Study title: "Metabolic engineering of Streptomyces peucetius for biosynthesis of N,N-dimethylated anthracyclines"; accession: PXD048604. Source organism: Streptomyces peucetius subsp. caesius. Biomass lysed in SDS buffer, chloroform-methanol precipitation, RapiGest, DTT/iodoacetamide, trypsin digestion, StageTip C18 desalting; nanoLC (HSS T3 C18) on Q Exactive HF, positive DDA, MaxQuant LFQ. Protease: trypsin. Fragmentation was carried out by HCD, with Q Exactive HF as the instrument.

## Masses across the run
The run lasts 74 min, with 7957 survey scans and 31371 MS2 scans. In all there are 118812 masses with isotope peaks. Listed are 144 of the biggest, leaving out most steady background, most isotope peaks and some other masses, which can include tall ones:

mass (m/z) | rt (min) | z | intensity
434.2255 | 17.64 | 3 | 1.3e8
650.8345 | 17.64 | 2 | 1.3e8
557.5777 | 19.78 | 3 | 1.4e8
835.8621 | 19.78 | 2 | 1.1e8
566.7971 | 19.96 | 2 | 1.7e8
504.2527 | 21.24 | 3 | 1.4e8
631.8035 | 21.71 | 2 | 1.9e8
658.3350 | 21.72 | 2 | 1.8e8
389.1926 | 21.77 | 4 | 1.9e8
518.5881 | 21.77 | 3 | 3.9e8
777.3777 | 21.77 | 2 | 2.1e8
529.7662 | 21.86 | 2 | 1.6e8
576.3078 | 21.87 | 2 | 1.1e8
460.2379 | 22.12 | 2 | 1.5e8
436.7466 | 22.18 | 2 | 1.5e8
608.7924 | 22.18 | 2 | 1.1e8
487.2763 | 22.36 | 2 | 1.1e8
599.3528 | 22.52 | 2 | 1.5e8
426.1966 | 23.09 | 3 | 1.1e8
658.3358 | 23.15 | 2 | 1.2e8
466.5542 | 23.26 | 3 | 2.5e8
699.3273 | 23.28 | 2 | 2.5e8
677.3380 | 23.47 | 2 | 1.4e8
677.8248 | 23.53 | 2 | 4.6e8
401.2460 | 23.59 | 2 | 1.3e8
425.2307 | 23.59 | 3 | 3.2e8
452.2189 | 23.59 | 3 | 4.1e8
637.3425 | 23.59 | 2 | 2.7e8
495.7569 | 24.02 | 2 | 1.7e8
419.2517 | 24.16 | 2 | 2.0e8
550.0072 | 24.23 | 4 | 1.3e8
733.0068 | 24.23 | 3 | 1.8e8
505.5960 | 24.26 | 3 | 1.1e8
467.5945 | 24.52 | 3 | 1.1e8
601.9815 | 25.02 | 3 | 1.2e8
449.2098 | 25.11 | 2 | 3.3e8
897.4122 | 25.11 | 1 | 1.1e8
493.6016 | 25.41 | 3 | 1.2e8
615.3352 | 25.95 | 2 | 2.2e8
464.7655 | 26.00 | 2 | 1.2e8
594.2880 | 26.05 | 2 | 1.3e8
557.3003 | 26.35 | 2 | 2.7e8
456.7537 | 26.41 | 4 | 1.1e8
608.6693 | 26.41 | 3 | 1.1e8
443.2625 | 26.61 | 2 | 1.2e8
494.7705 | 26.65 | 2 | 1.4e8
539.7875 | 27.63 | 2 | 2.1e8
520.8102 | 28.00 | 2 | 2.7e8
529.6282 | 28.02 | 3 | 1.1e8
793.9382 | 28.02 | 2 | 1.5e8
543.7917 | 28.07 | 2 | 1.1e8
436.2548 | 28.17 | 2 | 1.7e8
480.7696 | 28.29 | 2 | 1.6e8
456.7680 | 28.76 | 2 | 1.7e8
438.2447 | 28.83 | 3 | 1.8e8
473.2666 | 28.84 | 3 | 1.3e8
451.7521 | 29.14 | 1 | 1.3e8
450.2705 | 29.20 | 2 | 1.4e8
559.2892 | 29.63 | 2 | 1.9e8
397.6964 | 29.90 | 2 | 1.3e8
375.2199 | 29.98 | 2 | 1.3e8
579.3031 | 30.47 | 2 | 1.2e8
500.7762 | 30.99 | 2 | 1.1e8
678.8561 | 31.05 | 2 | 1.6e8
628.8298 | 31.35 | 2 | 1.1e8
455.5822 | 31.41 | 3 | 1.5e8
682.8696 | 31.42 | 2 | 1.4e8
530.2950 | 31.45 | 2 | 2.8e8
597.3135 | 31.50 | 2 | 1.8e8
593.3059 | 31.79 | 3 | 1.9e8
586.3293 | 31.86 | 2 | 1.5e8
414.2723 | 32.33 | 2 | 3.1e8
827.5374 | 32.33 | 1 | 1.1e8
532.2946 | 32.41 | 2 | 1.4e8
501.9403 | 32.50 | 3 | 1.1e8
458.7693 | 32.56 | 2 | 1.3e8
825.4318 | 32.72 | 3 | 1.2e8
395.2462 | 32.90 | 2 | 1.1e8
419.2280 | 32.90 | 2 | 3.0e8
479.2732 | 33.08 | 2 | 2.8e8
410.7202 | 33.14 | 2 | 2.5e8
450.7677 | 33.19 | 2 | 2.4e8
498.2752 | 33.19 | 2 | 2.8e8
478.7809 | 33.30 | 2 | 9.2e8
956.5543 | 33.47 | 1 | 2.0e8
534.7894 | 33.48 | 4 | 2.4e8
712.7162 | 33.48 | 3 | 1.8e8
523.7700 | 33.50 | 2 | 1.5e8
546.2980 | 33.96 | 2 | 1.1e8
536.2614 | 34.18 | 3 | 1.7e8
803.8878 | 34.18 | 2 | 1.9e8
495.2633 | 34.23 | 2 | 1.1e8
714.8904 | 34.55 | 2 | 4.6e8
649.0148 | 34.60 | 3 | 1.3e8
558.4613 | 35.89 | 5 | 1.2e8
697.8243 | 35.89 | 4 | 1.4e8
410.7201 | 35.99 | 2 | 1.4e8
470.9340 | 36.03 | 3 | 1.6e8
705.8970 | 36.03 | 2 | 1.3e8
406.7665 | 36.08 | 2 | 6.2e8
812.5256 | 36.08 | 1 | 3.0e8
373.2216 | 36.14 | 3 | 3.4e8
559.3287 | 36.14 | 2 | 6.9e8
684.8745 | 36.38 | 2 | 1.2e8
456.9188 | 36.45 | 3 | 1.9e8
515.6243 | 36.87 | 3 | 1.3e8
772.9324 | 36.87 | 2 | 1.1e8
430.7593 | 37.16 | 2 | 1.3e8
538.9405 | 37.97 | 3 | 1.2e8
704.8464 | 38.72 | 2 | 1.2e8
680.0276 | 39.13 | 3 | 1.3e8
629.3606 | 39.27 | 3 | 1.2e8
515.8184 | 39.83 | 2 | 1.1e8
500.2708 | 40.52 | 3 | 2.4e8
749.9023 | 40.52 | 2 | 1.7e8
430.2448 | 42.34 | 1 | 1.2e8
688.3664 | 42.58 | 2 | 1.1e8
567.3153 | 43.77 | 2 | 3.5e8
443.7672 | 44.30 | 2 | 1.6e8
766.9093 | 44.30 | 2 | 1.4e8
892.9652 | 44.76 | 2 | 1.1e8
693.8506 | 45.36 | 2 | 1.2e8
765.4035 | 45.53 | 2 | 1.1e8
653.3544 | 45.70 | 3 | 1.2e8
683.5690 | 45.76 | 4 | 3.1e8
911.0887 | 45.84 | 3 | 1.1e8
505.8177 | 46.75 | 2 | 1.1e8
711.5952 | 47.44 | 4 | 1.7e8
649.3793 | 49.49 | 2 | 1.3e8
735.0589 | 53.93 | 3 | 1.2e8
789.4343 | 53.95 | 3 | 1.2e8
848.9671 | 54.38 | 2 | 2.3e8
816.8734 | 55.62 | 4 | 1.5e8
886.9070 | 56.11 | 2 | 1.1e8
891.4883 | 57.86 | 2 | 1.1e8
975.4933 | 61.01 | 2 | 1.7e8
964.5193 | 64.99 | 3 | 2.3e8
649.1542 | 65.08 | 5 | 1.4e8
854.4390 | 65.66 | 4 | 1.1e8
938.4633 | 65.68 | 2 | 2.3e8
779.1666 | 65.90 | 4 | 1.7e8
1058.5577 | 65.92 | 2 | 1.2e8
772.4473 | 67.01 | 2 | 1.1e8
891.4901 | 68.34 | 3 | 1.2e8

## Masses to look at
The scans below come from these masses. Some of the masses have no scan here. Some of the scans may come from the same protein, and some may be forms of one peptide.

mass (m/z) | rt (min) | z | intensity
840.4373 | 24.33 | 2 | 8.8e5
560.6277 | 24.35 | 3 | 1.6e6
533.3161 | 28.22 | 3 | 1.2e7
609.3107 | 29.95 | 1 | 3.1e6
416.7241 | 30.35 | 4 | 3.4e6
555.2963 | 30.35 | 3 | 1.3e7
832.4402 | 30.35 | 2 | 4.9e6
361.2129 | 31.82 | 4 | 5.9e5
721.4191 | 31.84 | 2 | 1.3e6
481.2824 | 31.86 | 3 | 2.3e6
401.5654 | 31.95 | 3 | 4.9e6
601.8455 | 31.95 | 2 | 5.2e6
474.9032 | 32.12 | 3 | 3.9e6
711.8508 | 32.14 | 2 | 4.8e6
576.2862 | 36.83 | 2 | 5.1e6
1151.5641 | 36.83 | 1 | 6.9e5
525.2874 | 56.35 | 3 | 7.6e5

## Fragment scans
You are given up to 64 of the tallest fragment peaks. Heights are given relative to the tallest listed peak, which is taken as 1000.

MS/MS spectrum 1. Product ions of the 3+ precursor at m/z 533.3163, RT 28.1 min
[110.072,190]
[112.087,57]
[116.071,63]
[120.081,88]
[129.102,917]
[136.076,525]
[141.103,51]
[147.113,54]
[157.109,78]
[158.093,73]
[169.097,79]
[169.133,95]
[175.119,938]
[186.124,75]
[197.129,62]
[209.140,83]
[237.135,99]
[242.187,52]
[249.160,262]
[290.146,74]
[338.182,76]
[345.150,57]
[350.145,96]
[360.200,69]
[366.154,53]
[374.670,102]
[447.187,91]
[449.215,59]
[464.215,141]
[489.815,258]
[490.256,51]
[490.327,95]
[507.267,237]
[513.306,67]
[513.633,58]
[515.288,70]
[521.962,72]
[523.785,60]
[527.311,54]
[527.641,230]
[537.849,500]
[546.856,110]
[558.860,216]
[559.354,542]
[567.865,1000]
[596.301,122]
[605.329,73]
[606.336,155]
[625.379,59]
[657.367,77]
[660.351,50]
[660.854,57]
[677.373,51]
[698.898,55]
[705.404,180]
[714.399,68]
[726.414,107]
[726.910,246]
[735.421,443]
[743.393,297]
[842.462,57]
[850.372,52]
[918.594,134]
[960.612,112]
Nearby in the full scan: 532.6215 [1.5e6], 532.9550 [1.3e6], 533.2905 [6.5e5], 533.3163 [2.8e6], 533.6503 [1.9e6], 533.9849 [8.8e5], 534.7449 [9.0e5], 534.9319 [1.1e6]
Best candidate: KGYDPVLGARPLRR - good, 90%
Ion assignments: 112.09 R-NH3 immonium, 136.08 Y immonium, 157.11 y1-H2O, 158.09 y1-NH3, 169.10 b2-NH3, 169.13 PV-CO internal, 175.12 y1, 186.12 b2, 197.13 PV internal, 447.19 b4-NH3, 464.22 b4, 527.31 prec-H2O(3+), 527.64 prec-NH3(3+), 559.35 y10-NH3(2+), 567.87 y10(2+), 625.38 y11(2+), 726.41 y13-H2O(2+), 726.91 y13-NH3(2+), 735.42 y13(2+)
Likely co-fragmented peptide: YIKPDHVHVFAGGR/3 at m/z 532.62, with 360.20 y4, 507.27 y5, 606.34 y6, 743.39 y7, 842.46 y8

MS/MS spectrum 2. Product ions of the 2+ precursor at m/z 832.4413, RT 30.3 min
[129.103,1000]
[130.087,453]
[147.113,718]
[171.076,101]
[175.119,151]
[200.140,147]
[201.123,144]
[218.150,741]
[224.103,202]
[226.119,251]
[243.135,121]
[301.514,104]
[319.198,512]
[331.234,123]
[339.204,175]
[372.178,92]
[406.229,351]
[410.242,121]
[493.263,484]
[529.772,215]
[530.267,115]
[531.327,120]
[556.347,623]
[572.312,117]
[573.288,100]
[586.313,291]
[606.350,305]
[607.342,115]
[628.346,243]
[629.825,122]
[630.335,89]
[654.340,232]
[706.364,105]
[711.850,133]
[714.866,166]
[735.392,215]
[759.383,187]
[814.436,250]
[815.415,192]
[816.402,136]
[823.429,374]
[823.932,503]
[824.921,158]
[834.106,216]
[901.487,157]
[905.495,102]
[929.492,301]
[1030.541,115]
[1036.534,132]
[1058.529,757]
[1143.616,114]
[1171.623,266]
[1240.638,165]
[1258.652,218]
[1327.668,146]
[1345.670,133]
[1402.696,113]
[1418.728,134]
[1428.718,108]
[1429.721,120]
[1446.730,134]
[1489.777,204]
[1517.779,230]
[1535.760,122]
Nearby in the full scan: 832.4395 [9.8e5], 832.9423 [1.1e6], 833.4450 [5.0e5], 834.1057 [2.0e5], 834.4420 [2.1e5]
Best candidate: LKDRDMGIELSSTAK - firm, 99%
Ion assignments: 129.10 y1-H2O, 130.09 y1-NH3, 147.11 y1, 200.14 y2-H2O, 201.12 y2-NH3, 218.15 y2, 243.14 IE internal, 319.20 y3, 339.20 b3-H2O, 406.23 y4, 493.26 y5, 529.77 b9(2+), 586.31 b10(2+), 606.35 y6, 628.35 b5, 629.83 b11(2+), 654.34 y12(2+), 711.85 y13(2+), 714.87 b13-H2O(2+), 735.39 y7, 759.38 b6, 816.40 b7, 823.43 prec-H2O(2+), 823.93 prec-NH3(2+), 905.50 y9, 929.49 b8, 1030.54 a9, 1036.53 y10, 1058.53 b9, 1143.62 a10, 1171.62 b10, 1240.64 b11-H2O, 1258.65 b11, 1327.67 b12-H2O, 1345.67 b12, 1418.73 a13, 1428.72 b13-H2O, 1429.72 b13-NH3, 1446.73 b13, 1489.78 a14, 1517.78 b14

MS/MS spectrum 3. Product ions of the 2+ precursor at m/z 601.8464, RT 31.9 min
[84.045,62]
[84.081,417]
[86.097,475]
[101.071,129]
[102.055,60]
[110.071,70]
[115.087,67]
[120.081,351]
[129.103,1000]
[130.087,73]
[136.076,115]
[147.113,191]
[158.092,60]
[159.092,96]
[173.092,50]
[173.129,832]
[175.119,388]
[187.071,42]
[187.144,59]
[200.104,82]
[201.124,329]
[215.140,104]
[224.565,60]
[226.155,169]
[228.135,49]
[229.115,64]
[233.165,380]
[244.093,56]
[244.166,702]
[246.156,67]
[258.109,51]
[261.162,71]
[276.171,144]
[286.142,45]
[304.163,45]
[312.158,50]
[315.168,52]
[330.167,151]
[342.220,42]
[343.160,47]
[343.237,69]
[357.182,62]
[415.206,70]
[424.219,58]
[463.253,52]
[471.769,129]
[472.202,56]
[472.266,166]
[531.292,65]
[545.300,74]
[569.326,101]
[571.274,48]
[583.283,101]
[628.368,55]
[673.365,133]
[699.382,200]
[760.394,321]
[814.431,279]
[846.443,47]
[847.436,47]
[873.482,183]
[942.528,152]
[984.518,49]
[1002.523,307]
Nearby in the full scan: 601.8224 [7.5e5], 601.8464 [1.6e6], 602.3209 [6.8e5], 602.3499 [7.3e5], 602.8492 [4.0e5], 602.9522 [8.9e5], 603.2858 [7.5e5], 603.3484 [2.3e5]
Best candidate: IFKDAGVEVPK - firm, 99%
Ion assignments: 84.05 E-H2O immonium, 84.08 K-NH3 immonium, 86.10 L/I immonium, 102.06 E immonium, 120.08 F immonium, 129.10 y1-H2O, 130.09 y1-NH3, 147.11 y1, 226.16 y2-H2O, 228.14 AGV internal, 233.17 a2, 244.09 DAG internal, 244.17 y2, 261.16 b2, 286.14 GVE internal, 315.17 KDA internal, 343.16 DAGV internal, 343.24 y3, 463.25 y9-NH3(2+), 471.77 y9(2+), 545.30 y10(2+), 628.37 y6, 814.43 y8, 942.53 y9

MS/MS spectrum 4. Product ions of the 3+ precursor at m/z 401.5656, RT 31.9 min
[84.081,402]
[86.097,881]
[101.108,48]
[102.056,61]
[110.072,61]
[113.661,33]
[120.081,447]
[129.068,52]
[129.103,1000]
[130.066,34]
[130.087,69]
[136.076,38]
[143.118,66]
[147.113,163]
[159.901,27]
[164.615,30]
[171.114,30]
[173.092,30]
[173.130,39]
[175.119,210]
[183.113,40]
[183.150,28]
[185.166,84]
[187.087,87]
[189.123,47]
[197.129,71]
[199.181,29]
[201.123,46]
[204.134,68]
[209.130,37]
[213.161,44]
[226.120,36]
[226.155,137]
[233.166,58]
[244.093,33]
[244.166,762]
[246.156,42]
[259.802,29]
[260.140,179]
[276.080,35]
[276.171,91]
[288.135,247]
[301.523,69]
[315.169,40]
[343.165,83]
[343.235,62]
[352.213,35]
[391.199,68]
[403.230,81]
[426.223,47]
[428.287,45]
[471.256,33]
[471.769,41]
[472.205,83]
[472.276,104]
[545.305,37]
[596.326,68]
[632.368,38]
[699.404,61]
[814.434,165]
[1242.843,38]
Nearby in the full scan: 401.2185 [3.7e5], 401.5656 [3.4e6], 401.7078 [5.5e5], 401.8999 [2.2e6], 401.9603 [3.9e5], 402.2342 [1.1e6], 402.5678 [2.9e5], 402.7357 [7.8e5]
Same neutral mass as scan 3, at another charge and at about the same time. Shared peaks include scan 3's y1, y2, y3, y8, y9(2+) and y10(2+).
Best candidate: IFKDAGVEVPK - firm, 99%
Ion assignments: 84.08 K-NH3 immonium, 86.10 L/I immonium, 101.11 K immonium, 102.06 E immonium, 120.08 F immonium, 129.07 AG internal, 129.10 y1-H2O, 130.09 y1-NH3, 147.11 y1, 197.13 VP internal, 226.16 y2-H2O, 233.17 a2, 244.09 DAG internal, 244.17 y2, 276.17 FK internal, 315.17 KDA internal, 343.24 y3, 391.20 FKD internal, 471.26 b9-H2O(2+), 471.77 y9(2+), 472.28 y4, 545.31 y10(2+), 699.40 y7, 814.43 y8

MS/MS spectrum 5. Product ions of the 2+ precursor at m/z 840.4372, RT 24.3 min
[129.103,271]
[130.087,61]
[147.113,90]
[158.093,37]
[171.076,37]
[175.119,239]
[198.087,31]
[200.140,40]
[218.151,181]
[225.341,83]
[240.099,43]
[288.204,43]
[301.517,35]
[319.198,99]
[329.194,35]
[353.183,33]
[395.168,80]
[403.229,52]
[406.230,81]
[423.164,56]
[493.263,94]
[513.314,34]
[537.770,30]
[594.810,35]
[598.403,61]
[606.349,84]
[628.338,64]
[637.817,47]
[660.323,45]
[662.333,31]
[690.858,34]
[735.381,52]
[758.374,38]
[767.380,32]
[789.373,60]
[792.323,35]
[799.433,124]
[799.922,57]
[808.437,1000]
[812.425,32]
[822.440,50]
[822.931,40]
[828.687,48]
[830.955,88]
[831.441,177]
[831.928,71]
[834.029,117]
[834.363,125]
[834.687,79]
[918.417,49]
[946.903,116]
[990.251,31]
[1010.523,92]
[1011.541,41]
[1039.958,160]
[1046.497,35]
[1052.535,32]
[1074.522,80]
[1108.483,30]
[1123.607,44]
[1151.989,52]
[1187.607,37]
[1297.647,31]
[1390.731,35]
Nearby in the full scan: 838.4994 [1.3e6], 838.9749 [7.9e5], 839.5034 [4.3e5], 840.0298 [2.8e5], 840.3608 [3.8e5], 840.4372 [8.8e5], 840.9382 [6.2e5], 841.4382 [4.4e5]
Compared with scan 2, the neutral mass is about 15.99 Da heavier. The peaks in common include scan 2's b5, y1, y2, y3, y4, y5, y6 and y7. Moved by the same mass, divided by the ion's charge: scan 2's b9 to 1074.52, b9(2+) to 537.77, b10 to 1187.61, b11(2+) to 637.82, y10 to 1052.54.
Best candidate: LKDRDM(+15.99)GIELSSTAK - firm, 99%
Ion assignments: 129.10 y1-H2O, 130.09 y1-NH3, 147.11 y1, 200.14 y2-H2O, 218.15 y2, 319.20 y3, 406.23 y4, 493.26 y5, 513.31 b4, 537.77 b9(2+), 606.35 y6, 628.34 b5, 637.82 b11(2+), 662.33 y12(2+), 735.38 y7, 758.37 b14-H2O(2+), 767.38 b14(2+), 808.44 prec-CH4SO(2+), 831.44 prec-H2O(2+), 831.93 prec-NH3(2+), 1010.52 b9-CH4SO, 1052.54 y10, 1074.52 b9, 1123.61 b10-CH4SO, 1187.61 b10

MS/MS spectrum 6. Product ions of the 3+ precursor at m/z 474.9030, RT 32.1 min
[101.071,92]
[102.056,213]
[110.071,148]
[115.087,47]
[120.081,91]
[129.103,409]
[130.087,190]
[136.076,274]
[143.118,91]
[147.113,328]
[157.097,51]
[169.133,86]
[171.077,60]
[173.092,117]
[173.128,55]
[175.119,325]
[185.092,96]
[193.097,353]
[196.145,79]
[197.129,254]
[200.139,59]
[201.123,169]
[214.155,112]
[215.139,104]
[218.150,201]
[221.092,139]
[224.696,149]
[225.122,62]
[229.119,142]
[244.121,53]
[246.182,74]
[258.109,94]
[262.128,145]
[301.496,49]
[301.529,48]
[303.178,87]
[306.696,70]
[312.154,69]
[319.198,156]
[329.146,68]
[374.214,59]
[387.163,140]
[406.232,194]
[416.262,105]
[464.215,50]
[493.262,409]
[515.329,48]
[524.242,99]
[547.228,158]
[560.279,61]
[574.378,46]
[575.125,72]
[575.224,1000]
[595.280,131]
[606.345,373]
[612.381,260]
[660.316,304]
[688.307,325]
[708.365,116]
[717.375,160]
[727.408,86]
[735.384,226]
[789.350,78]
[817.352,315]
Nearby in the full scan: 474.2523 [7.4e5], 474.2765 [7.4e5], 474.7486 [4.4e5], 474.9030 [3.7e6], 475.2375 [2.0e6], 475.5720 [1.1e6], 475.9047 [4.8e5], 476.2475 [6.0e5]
Against scan 2, the neutral mass is about 241.18 Da lighter. Recurring here: scan 2's y1, y2, y3, y4, y5, y6 and y7. Moved by the same mass: that scan's b5 to 387.16 (b3 here), b7 to 575.22 (b5 here), b8 to 688.31 (b6 here), b9 to 817.35 (b7 here).
Best candidate: DRDMGIELSSTAK - firm, 99%
Ion assignments: 102.06 E immonium, 129.10 y1-H2O, 130.09 y1-NH3, 147.11 y1, 173.09 TA internal, 200.14 y2-H2O, 201.12 y2-NH3, 218.15 y2, 319.20 y3, 387.16 b3, 406.23 y4, 493.26 y5, 547.23 a5, 575.22 b5, 606.35 y6, 660.32 a6, 688.31 b6, 717.38 y7-H2O, 735.38 y7, 817.35 b7

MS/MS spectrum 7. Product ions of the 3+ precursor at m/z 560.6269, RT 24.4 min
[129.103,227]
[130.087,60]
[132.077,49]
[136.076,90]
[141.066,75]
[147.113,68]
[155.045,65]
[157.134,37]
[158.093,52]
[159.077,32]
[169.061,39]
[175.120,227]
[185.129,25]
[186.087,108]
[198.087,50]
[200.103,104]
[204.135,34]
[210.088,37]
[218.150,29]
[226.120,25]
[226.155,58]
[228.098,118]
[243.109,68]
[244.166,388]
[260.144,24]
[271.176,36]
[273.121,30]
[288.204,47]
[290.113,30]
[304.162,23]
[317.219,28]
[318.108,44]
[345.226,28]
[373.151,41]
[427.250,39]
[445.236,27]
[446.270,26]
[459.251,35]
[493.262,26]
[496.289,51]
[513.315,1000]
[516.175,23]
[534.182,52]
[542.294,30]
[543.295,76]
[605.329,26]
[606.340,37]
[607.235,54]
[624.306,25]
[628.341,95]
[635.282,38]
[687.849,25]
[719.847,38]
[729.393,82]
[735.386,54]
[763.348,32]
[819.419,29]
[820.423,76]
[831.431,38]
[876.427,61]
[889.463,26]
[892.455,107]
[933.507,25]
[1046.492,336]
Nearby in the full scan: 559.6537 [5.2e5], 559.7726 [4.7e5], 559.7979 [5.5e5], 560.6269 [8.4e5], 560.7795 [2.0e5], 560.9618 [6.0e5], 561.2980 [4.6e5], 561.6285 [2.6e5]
The same neutral mass as scan 5, in a different charge state and at about the same time. The peaks in common include that scan's b4, b5, y1, y2, y5, y6 and y7.
Best candidate: LKDRDM(+15.99)GIELSSTAK - firm, 99%
Ion assignments: 129.10 y1-H2O, 130.09 y1-NH3, 147.11 y1, 218.15 y2, 493.26 y5, 496.29 b4-NH3, 513.32 b4, 606.34 y6, 628.34 b5, 687.85 y13-CH4SO(2+), 719.85 y13(2+), 735.39 y7

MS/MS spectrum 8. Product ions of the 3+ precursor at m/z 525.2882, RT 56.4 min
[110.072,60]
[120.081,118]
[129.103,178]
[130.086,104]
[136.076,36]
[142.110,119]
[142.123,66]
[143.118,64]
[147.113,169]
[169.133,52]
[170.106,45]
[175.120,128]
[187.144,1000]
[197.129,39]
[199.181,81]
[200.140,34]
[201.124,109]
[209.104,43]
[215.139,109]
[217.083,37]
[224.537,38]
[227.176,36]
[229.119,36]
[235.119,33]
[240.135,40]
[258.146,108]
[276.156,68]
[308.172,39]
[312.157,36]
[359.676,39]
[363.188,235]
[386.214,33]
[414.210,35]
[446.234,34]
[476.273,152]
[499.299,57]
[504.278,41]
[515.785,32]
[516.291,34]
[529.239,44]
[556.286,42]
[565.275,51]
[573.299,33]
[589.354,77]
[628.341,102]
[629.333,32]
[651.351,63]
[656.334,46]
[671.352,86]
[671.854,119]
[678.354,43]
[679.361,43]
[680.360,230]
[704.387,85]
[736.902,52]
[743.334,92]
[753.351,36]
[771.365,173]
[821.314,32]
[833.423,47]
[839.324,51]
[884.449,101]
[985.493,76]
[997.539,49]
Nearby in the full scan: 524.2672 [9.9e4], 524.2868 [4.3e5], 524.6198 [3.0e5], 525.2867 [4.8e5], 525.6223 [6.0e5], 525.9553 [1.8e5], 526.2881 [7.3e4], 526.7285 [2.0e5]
Best candidate: TIQREIEDILSEK - firm, 99%
Ion assignments: 129.10 y1-H2O, 130.09 y1-NH3, 147.11 y1, 187.14 a2, 197.13 b2-H2O, 199.18 IL-CO internal, 201.12 LS internal, 215.14 b2, 217.08 SE internal, 227.18 IL internal, 229.12 DI internal, 258.15 y2-H2O, 276.16 y2, 363.19 y3, 414.21 QRE internal, 476.27 y4, 499.30 b4, 589.35 y5, 628.34 b5, 671.35 y11-H2O(2+), 671.85 y11-NH3(2+), 680.36 y11(2+), 704.39 y6, 736.90 y12(2+), 833.42 y7, 985.49 b8

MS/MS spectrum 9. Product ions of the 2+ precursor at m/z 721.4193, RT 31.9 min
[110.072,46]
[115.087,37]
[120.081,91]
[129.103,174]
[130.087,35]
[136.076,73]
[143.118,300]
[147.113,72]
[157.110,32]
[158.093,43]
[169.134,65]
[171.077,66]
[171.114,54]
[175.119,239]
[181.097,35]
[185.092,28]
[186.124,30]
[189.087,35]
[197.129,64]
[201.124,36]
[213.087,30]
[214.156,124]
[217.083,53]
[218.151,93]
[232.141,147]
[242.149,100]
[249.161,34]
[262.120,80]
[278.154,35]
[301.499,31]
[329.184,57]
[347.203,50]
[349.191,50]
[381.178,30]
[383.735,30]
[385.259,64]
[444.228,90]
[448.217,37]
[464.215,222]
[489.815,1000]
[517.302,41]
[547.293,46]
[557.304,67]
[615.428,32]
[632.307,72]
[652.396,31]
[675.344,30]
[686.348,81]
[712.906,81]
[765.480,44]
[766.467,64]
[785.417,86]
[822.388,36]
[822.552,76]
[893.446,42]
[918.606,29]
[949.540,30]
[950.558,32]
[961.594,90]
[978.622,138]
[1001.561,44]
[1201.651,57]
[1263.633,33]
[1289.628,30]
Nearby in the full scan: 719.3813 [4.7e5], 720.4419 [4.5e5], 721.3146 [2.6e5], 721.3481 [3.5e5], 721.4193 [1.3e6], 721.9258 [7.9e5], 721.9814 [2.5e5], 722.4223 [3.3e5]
Relative to scan 1, the neutral mass is about 156.10 Da lighter. Recurring here: that scan's b2, b4 and y1. Shifted by that mass, divided by the ion's charge: scan 1's y10(2+) to 489.82 (y9(2+) here).
Best candidate: KGYDPVLGARPLR - good, 90%
Ion assignments: 136.08 Y immonium, 143.12 LG-CO internal, 157.11 y1-H2O, 158.09 y1-NH3, 169.13 PV-CO internal, 171.11 LG internal, 175.12 y1, 185.09 DP-CO internal, 186.12 b2, 197.13 PV internal, 213.09 DP internal, 242.15 LGA internal, 349.19 b3, 385.26 y3, 464.22 b4, 489.82 y9(2+), 652.40 y6-NH3, 712.91 prec-NH3(2+), 765.48 y7-NH3, 961.59 y9-NH3, 978.62 y9

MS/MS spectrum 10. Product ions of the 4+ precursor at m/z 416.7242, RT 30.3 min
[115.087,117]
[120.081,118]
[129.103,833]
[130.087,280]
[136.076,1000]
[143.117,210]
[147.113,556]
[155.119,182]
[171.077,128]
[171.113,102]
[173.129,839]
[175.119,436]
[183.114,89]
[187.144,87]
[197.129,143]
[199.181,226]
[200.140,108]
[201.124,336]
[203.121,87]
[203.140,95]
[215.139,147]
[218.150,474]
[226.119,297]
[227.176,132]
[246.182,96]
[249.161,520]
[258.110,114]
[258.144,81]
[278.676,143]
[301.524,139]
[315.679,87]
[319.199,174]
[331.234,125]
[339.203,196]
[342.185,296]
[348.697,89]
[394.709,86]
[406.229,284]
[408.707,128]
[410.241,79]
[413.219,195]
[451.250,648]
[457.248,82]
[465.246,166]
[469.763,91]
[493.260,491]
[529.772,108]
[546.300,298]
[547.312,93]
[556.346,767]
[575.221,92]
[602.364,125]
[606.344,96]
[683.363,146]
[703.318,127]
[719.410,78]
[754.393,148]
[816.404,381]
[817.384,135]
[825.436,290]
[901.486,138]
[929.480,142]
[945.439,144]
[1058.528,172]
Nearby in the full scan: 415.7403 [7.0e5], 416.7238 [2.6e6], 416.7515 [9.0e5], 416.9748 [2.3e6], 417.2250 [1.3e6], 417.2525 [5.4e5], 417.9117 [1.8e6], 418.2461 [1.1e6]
The same neutral mass as scan 2, at another charge and at about the same time. Recurring here: that scan's b9, b9(2+), y1, y2, y3, y4, y5 and y6.
Best candidate: LKDRDMGIELSSTAK - firm, 99%
Ion assignments: 129.10 y1-H2O, 130.09 y1-NH3, 147.11 y1, 200.14 y2-H2O, 201.12 y2-NH3, 218.15 y2, 319.20 y3, 339.20 b3-H2O, 406.23 y4, 408.71 b7(2+), 465.25 b8(2+), 493.26 y5, 529.77 b9(2+), 606.34 y6, 816.40 b7, 901.49 a8, 929.48 b8, 1058.53 b9

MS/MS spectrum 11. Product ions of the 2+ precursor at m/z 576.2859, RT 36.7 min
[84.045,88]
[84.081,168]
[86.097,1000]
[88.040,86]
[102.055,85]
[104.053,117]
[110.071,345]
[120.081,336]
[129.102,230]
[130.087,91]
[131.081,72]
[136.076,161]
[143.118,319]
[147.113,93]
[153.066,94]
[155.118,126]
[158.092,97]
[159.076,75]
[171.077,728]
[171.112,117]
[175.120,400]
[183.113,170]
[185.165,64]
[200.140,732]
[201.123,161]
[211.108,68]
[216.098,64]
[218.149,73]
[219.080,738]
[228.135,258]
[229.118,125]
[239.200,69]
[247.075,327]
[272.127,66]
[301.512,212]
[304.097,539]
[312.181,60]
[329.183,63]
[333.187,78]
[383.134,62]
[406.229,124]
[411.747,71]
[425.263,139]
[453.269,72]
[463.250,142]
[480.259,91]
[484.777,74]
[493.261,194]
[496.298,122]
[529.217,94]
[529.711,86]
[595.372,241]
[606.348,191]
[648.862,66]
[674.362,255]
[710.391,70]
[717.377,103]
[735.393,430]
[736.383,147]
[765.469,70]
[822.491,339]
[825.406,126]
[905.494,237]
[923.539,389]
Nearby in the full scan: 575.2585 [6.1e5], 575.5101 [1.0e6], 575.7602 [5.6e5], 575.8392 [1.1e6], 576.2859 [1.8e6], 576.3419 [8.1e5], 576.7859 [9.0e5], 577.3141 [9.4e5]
Relative to scan 6, this peptide measures about 271.13 Da lighter. The peaks in common include scan 6's y1, y2, y4, y5, y6 and y7. Shifted by that mass: scan 6's b5 to 304.10 (b3 here).
Best candidate: DMGIELSSTAK - firm, 99%
Ion assignments: 84.05 E-H2O immonium, 84.08 K-NH3 immonium, 86.10 L/I immonium, 88.04 a1, 102.06 E immonium, 104.05 M immonium, 129.10 y1-H2O, 130.09 y1-NH3, 147.11 y1, 200.14 y2-H2O, 201.12 y2-NH3, 218.15 y2, 219.08 a2, 247.08 b2, 304.10 b3, 406.23 y4, 493.26 y5, 606.35 y6, 717.38 y7-H2O, 735.39 y7, 905.49 y9

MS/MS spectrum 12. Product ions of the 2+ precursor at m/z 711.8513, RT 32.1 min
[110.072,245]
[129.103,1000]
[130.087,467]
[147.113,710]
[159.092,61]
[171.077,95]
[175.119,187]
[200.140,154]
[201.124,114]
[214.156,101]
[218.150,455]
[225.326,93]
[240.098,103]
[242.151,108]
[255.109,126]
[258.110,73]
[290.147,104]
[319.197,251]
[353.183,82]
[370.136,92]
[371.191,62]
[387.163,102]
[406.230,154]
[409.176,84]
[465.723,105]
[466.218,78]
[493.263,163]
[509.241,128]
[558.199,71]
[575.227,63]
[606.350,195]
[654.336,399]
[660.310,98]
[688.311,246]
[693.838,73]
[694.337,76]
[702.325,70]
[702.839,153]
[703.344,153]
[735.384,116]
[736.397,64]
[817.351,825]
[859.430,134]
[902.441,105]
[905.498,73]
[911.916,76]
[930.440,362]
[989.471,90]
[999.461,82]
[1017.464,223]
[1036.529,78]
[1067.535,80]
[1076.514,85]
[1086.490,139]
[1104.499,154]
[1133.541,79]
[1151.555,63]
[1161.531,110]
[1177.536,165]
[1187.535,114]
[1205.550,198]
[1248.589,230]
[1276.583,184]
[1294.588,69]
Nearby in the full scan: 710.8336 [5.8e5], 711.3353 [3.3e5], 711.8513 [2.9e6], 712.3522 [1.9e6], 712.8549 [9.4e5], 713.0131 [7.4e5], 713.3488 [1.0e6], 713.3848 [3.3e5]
Same neutral mass as scan 6, in a different charge state and at about the same time. The peaks in common include scan 6's b7, y1, y2, y3, y4, y5, y6 and y7.
Best candidate: DRDMGIELSSTAK - firm, 99%
Ion assignments: 129.10 y1-H2O, 130.09 y1-NH3, 147.11 y1, 200.14 y2-H2O, 201.12 y2-NH3, 218.15 y2, 255.11 b2-NH3, 319.20 y3, 370.14 b3-NH3, 387.16 b3, 406.23 y4, 409.18 b7(2+), 465.72 b8(2+), 493.26 y5, 509.24 b9(2+), 558.20 b5-NH3, 575.23 b5, 606.35 y6, 654.34 y12(2+), 660.31 a6, 688.31 b6, 702.84 prec-H2O(2+), 703.34 prec-NH3(2+), 735.38 y7, 817.35 b7, 902.44 a8, 905.50 y9, 930.44 b8, 989.47 a9, 999.46 b9-H2O, 1017.46 b9, 1036.53 y10, 1086.49 b10-H2O, 1104.50 b10, 1133.54 y11-H2O, 1151.56 y11, 1187.54 b11-H2O, 1205.55 b11, 1248.59 a12, 1276.58 b12

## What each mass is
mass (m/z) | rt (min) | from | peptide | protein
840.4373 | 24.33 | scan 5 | LKDRDM(+15.99)GIELSSTAK | ATP-dependent Clp protease ATP-binding subunit (A0ABY6ICN5)
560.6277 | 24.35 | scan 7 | LKDRDM(+15.99)GIELSSTAK | ATP-dependent Clp protease ATP-binding subunit (A0ABY6ICN5)
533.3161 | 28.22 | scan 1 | KGYDPVLGARPLRR | ATP-dependent Clp protease ATP-binding subunit (A0ABY6ICN5)
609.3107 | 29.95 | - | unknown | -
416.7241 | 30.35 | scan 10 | LKDRDMGIELSSTAK | ATP-dependent Clp protease ATP-binding subunit (A0ABY6ICN5)
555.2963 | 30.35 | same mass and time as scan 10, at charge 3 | LKDRDMGIELSSTAK | ATP-dependent Clp protease ATP-binding subunit (A0ABY6ICN5)
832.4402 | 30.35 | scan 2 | LKDRDMGIELSSTAK | ATP-dependent Clp protease ATP-binding subunit (A0ABY6ICN5)
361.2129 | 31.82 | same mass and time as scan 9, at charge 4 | KGYDPVLGARPLR | ATP-dependent Clp protease ATP-binding subunit (A0ABY6ICN5)
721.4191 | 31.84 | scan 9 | KGYDPVLGARPLR | ATP-dependent Clp protease ATP-binding subunit (A0ABY6ICN5)
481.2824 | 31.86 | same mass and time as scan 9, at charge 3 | KGYDPVLGARPLR | ATP-dependent Clp protease ATP-binding subunit (A0ABY6ICN5)
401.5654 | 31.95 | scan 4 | IFKDAGVEVPK | -
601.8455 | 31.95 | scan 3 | IFKDAGVEVPK | -
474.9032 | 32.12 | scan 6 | DRDMGIELSSTAK | ATP-dependent Clp protease ATP-binding subunit (A0ABY6ICN5)
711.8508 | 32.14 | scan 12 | DRDMGIELSSTAK | ATP-dependent Clp protease ATP-binding subunit (A0ABY6ICN5)
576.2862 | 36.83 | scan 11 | DMGIELSSTAK | ATP-dependent Clp protease ATP-binding subunit (A0ABY6ICN5)
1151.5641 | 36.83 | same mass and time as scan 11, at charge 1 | DMGIELSSTAK | ATP-dependent Clp protease ATP-binding subunit (A0ABY6ICN5)
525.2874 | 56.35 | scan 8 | TIQREIEDILSEK | ATP-dependent Clp protease ATP-binding subunit (A0ABY6ICN5)

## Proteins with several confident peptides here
- Scans 1, 2, 5, 6, 7, 8, 9, 10, 11 and 12: 6 peptides of ATP-dependent Clp protease ATP-binding subunit (OGH68_20580, A0ABY6ICN5). These scans cover residues 739-753 and 759-785 of its 841 residues.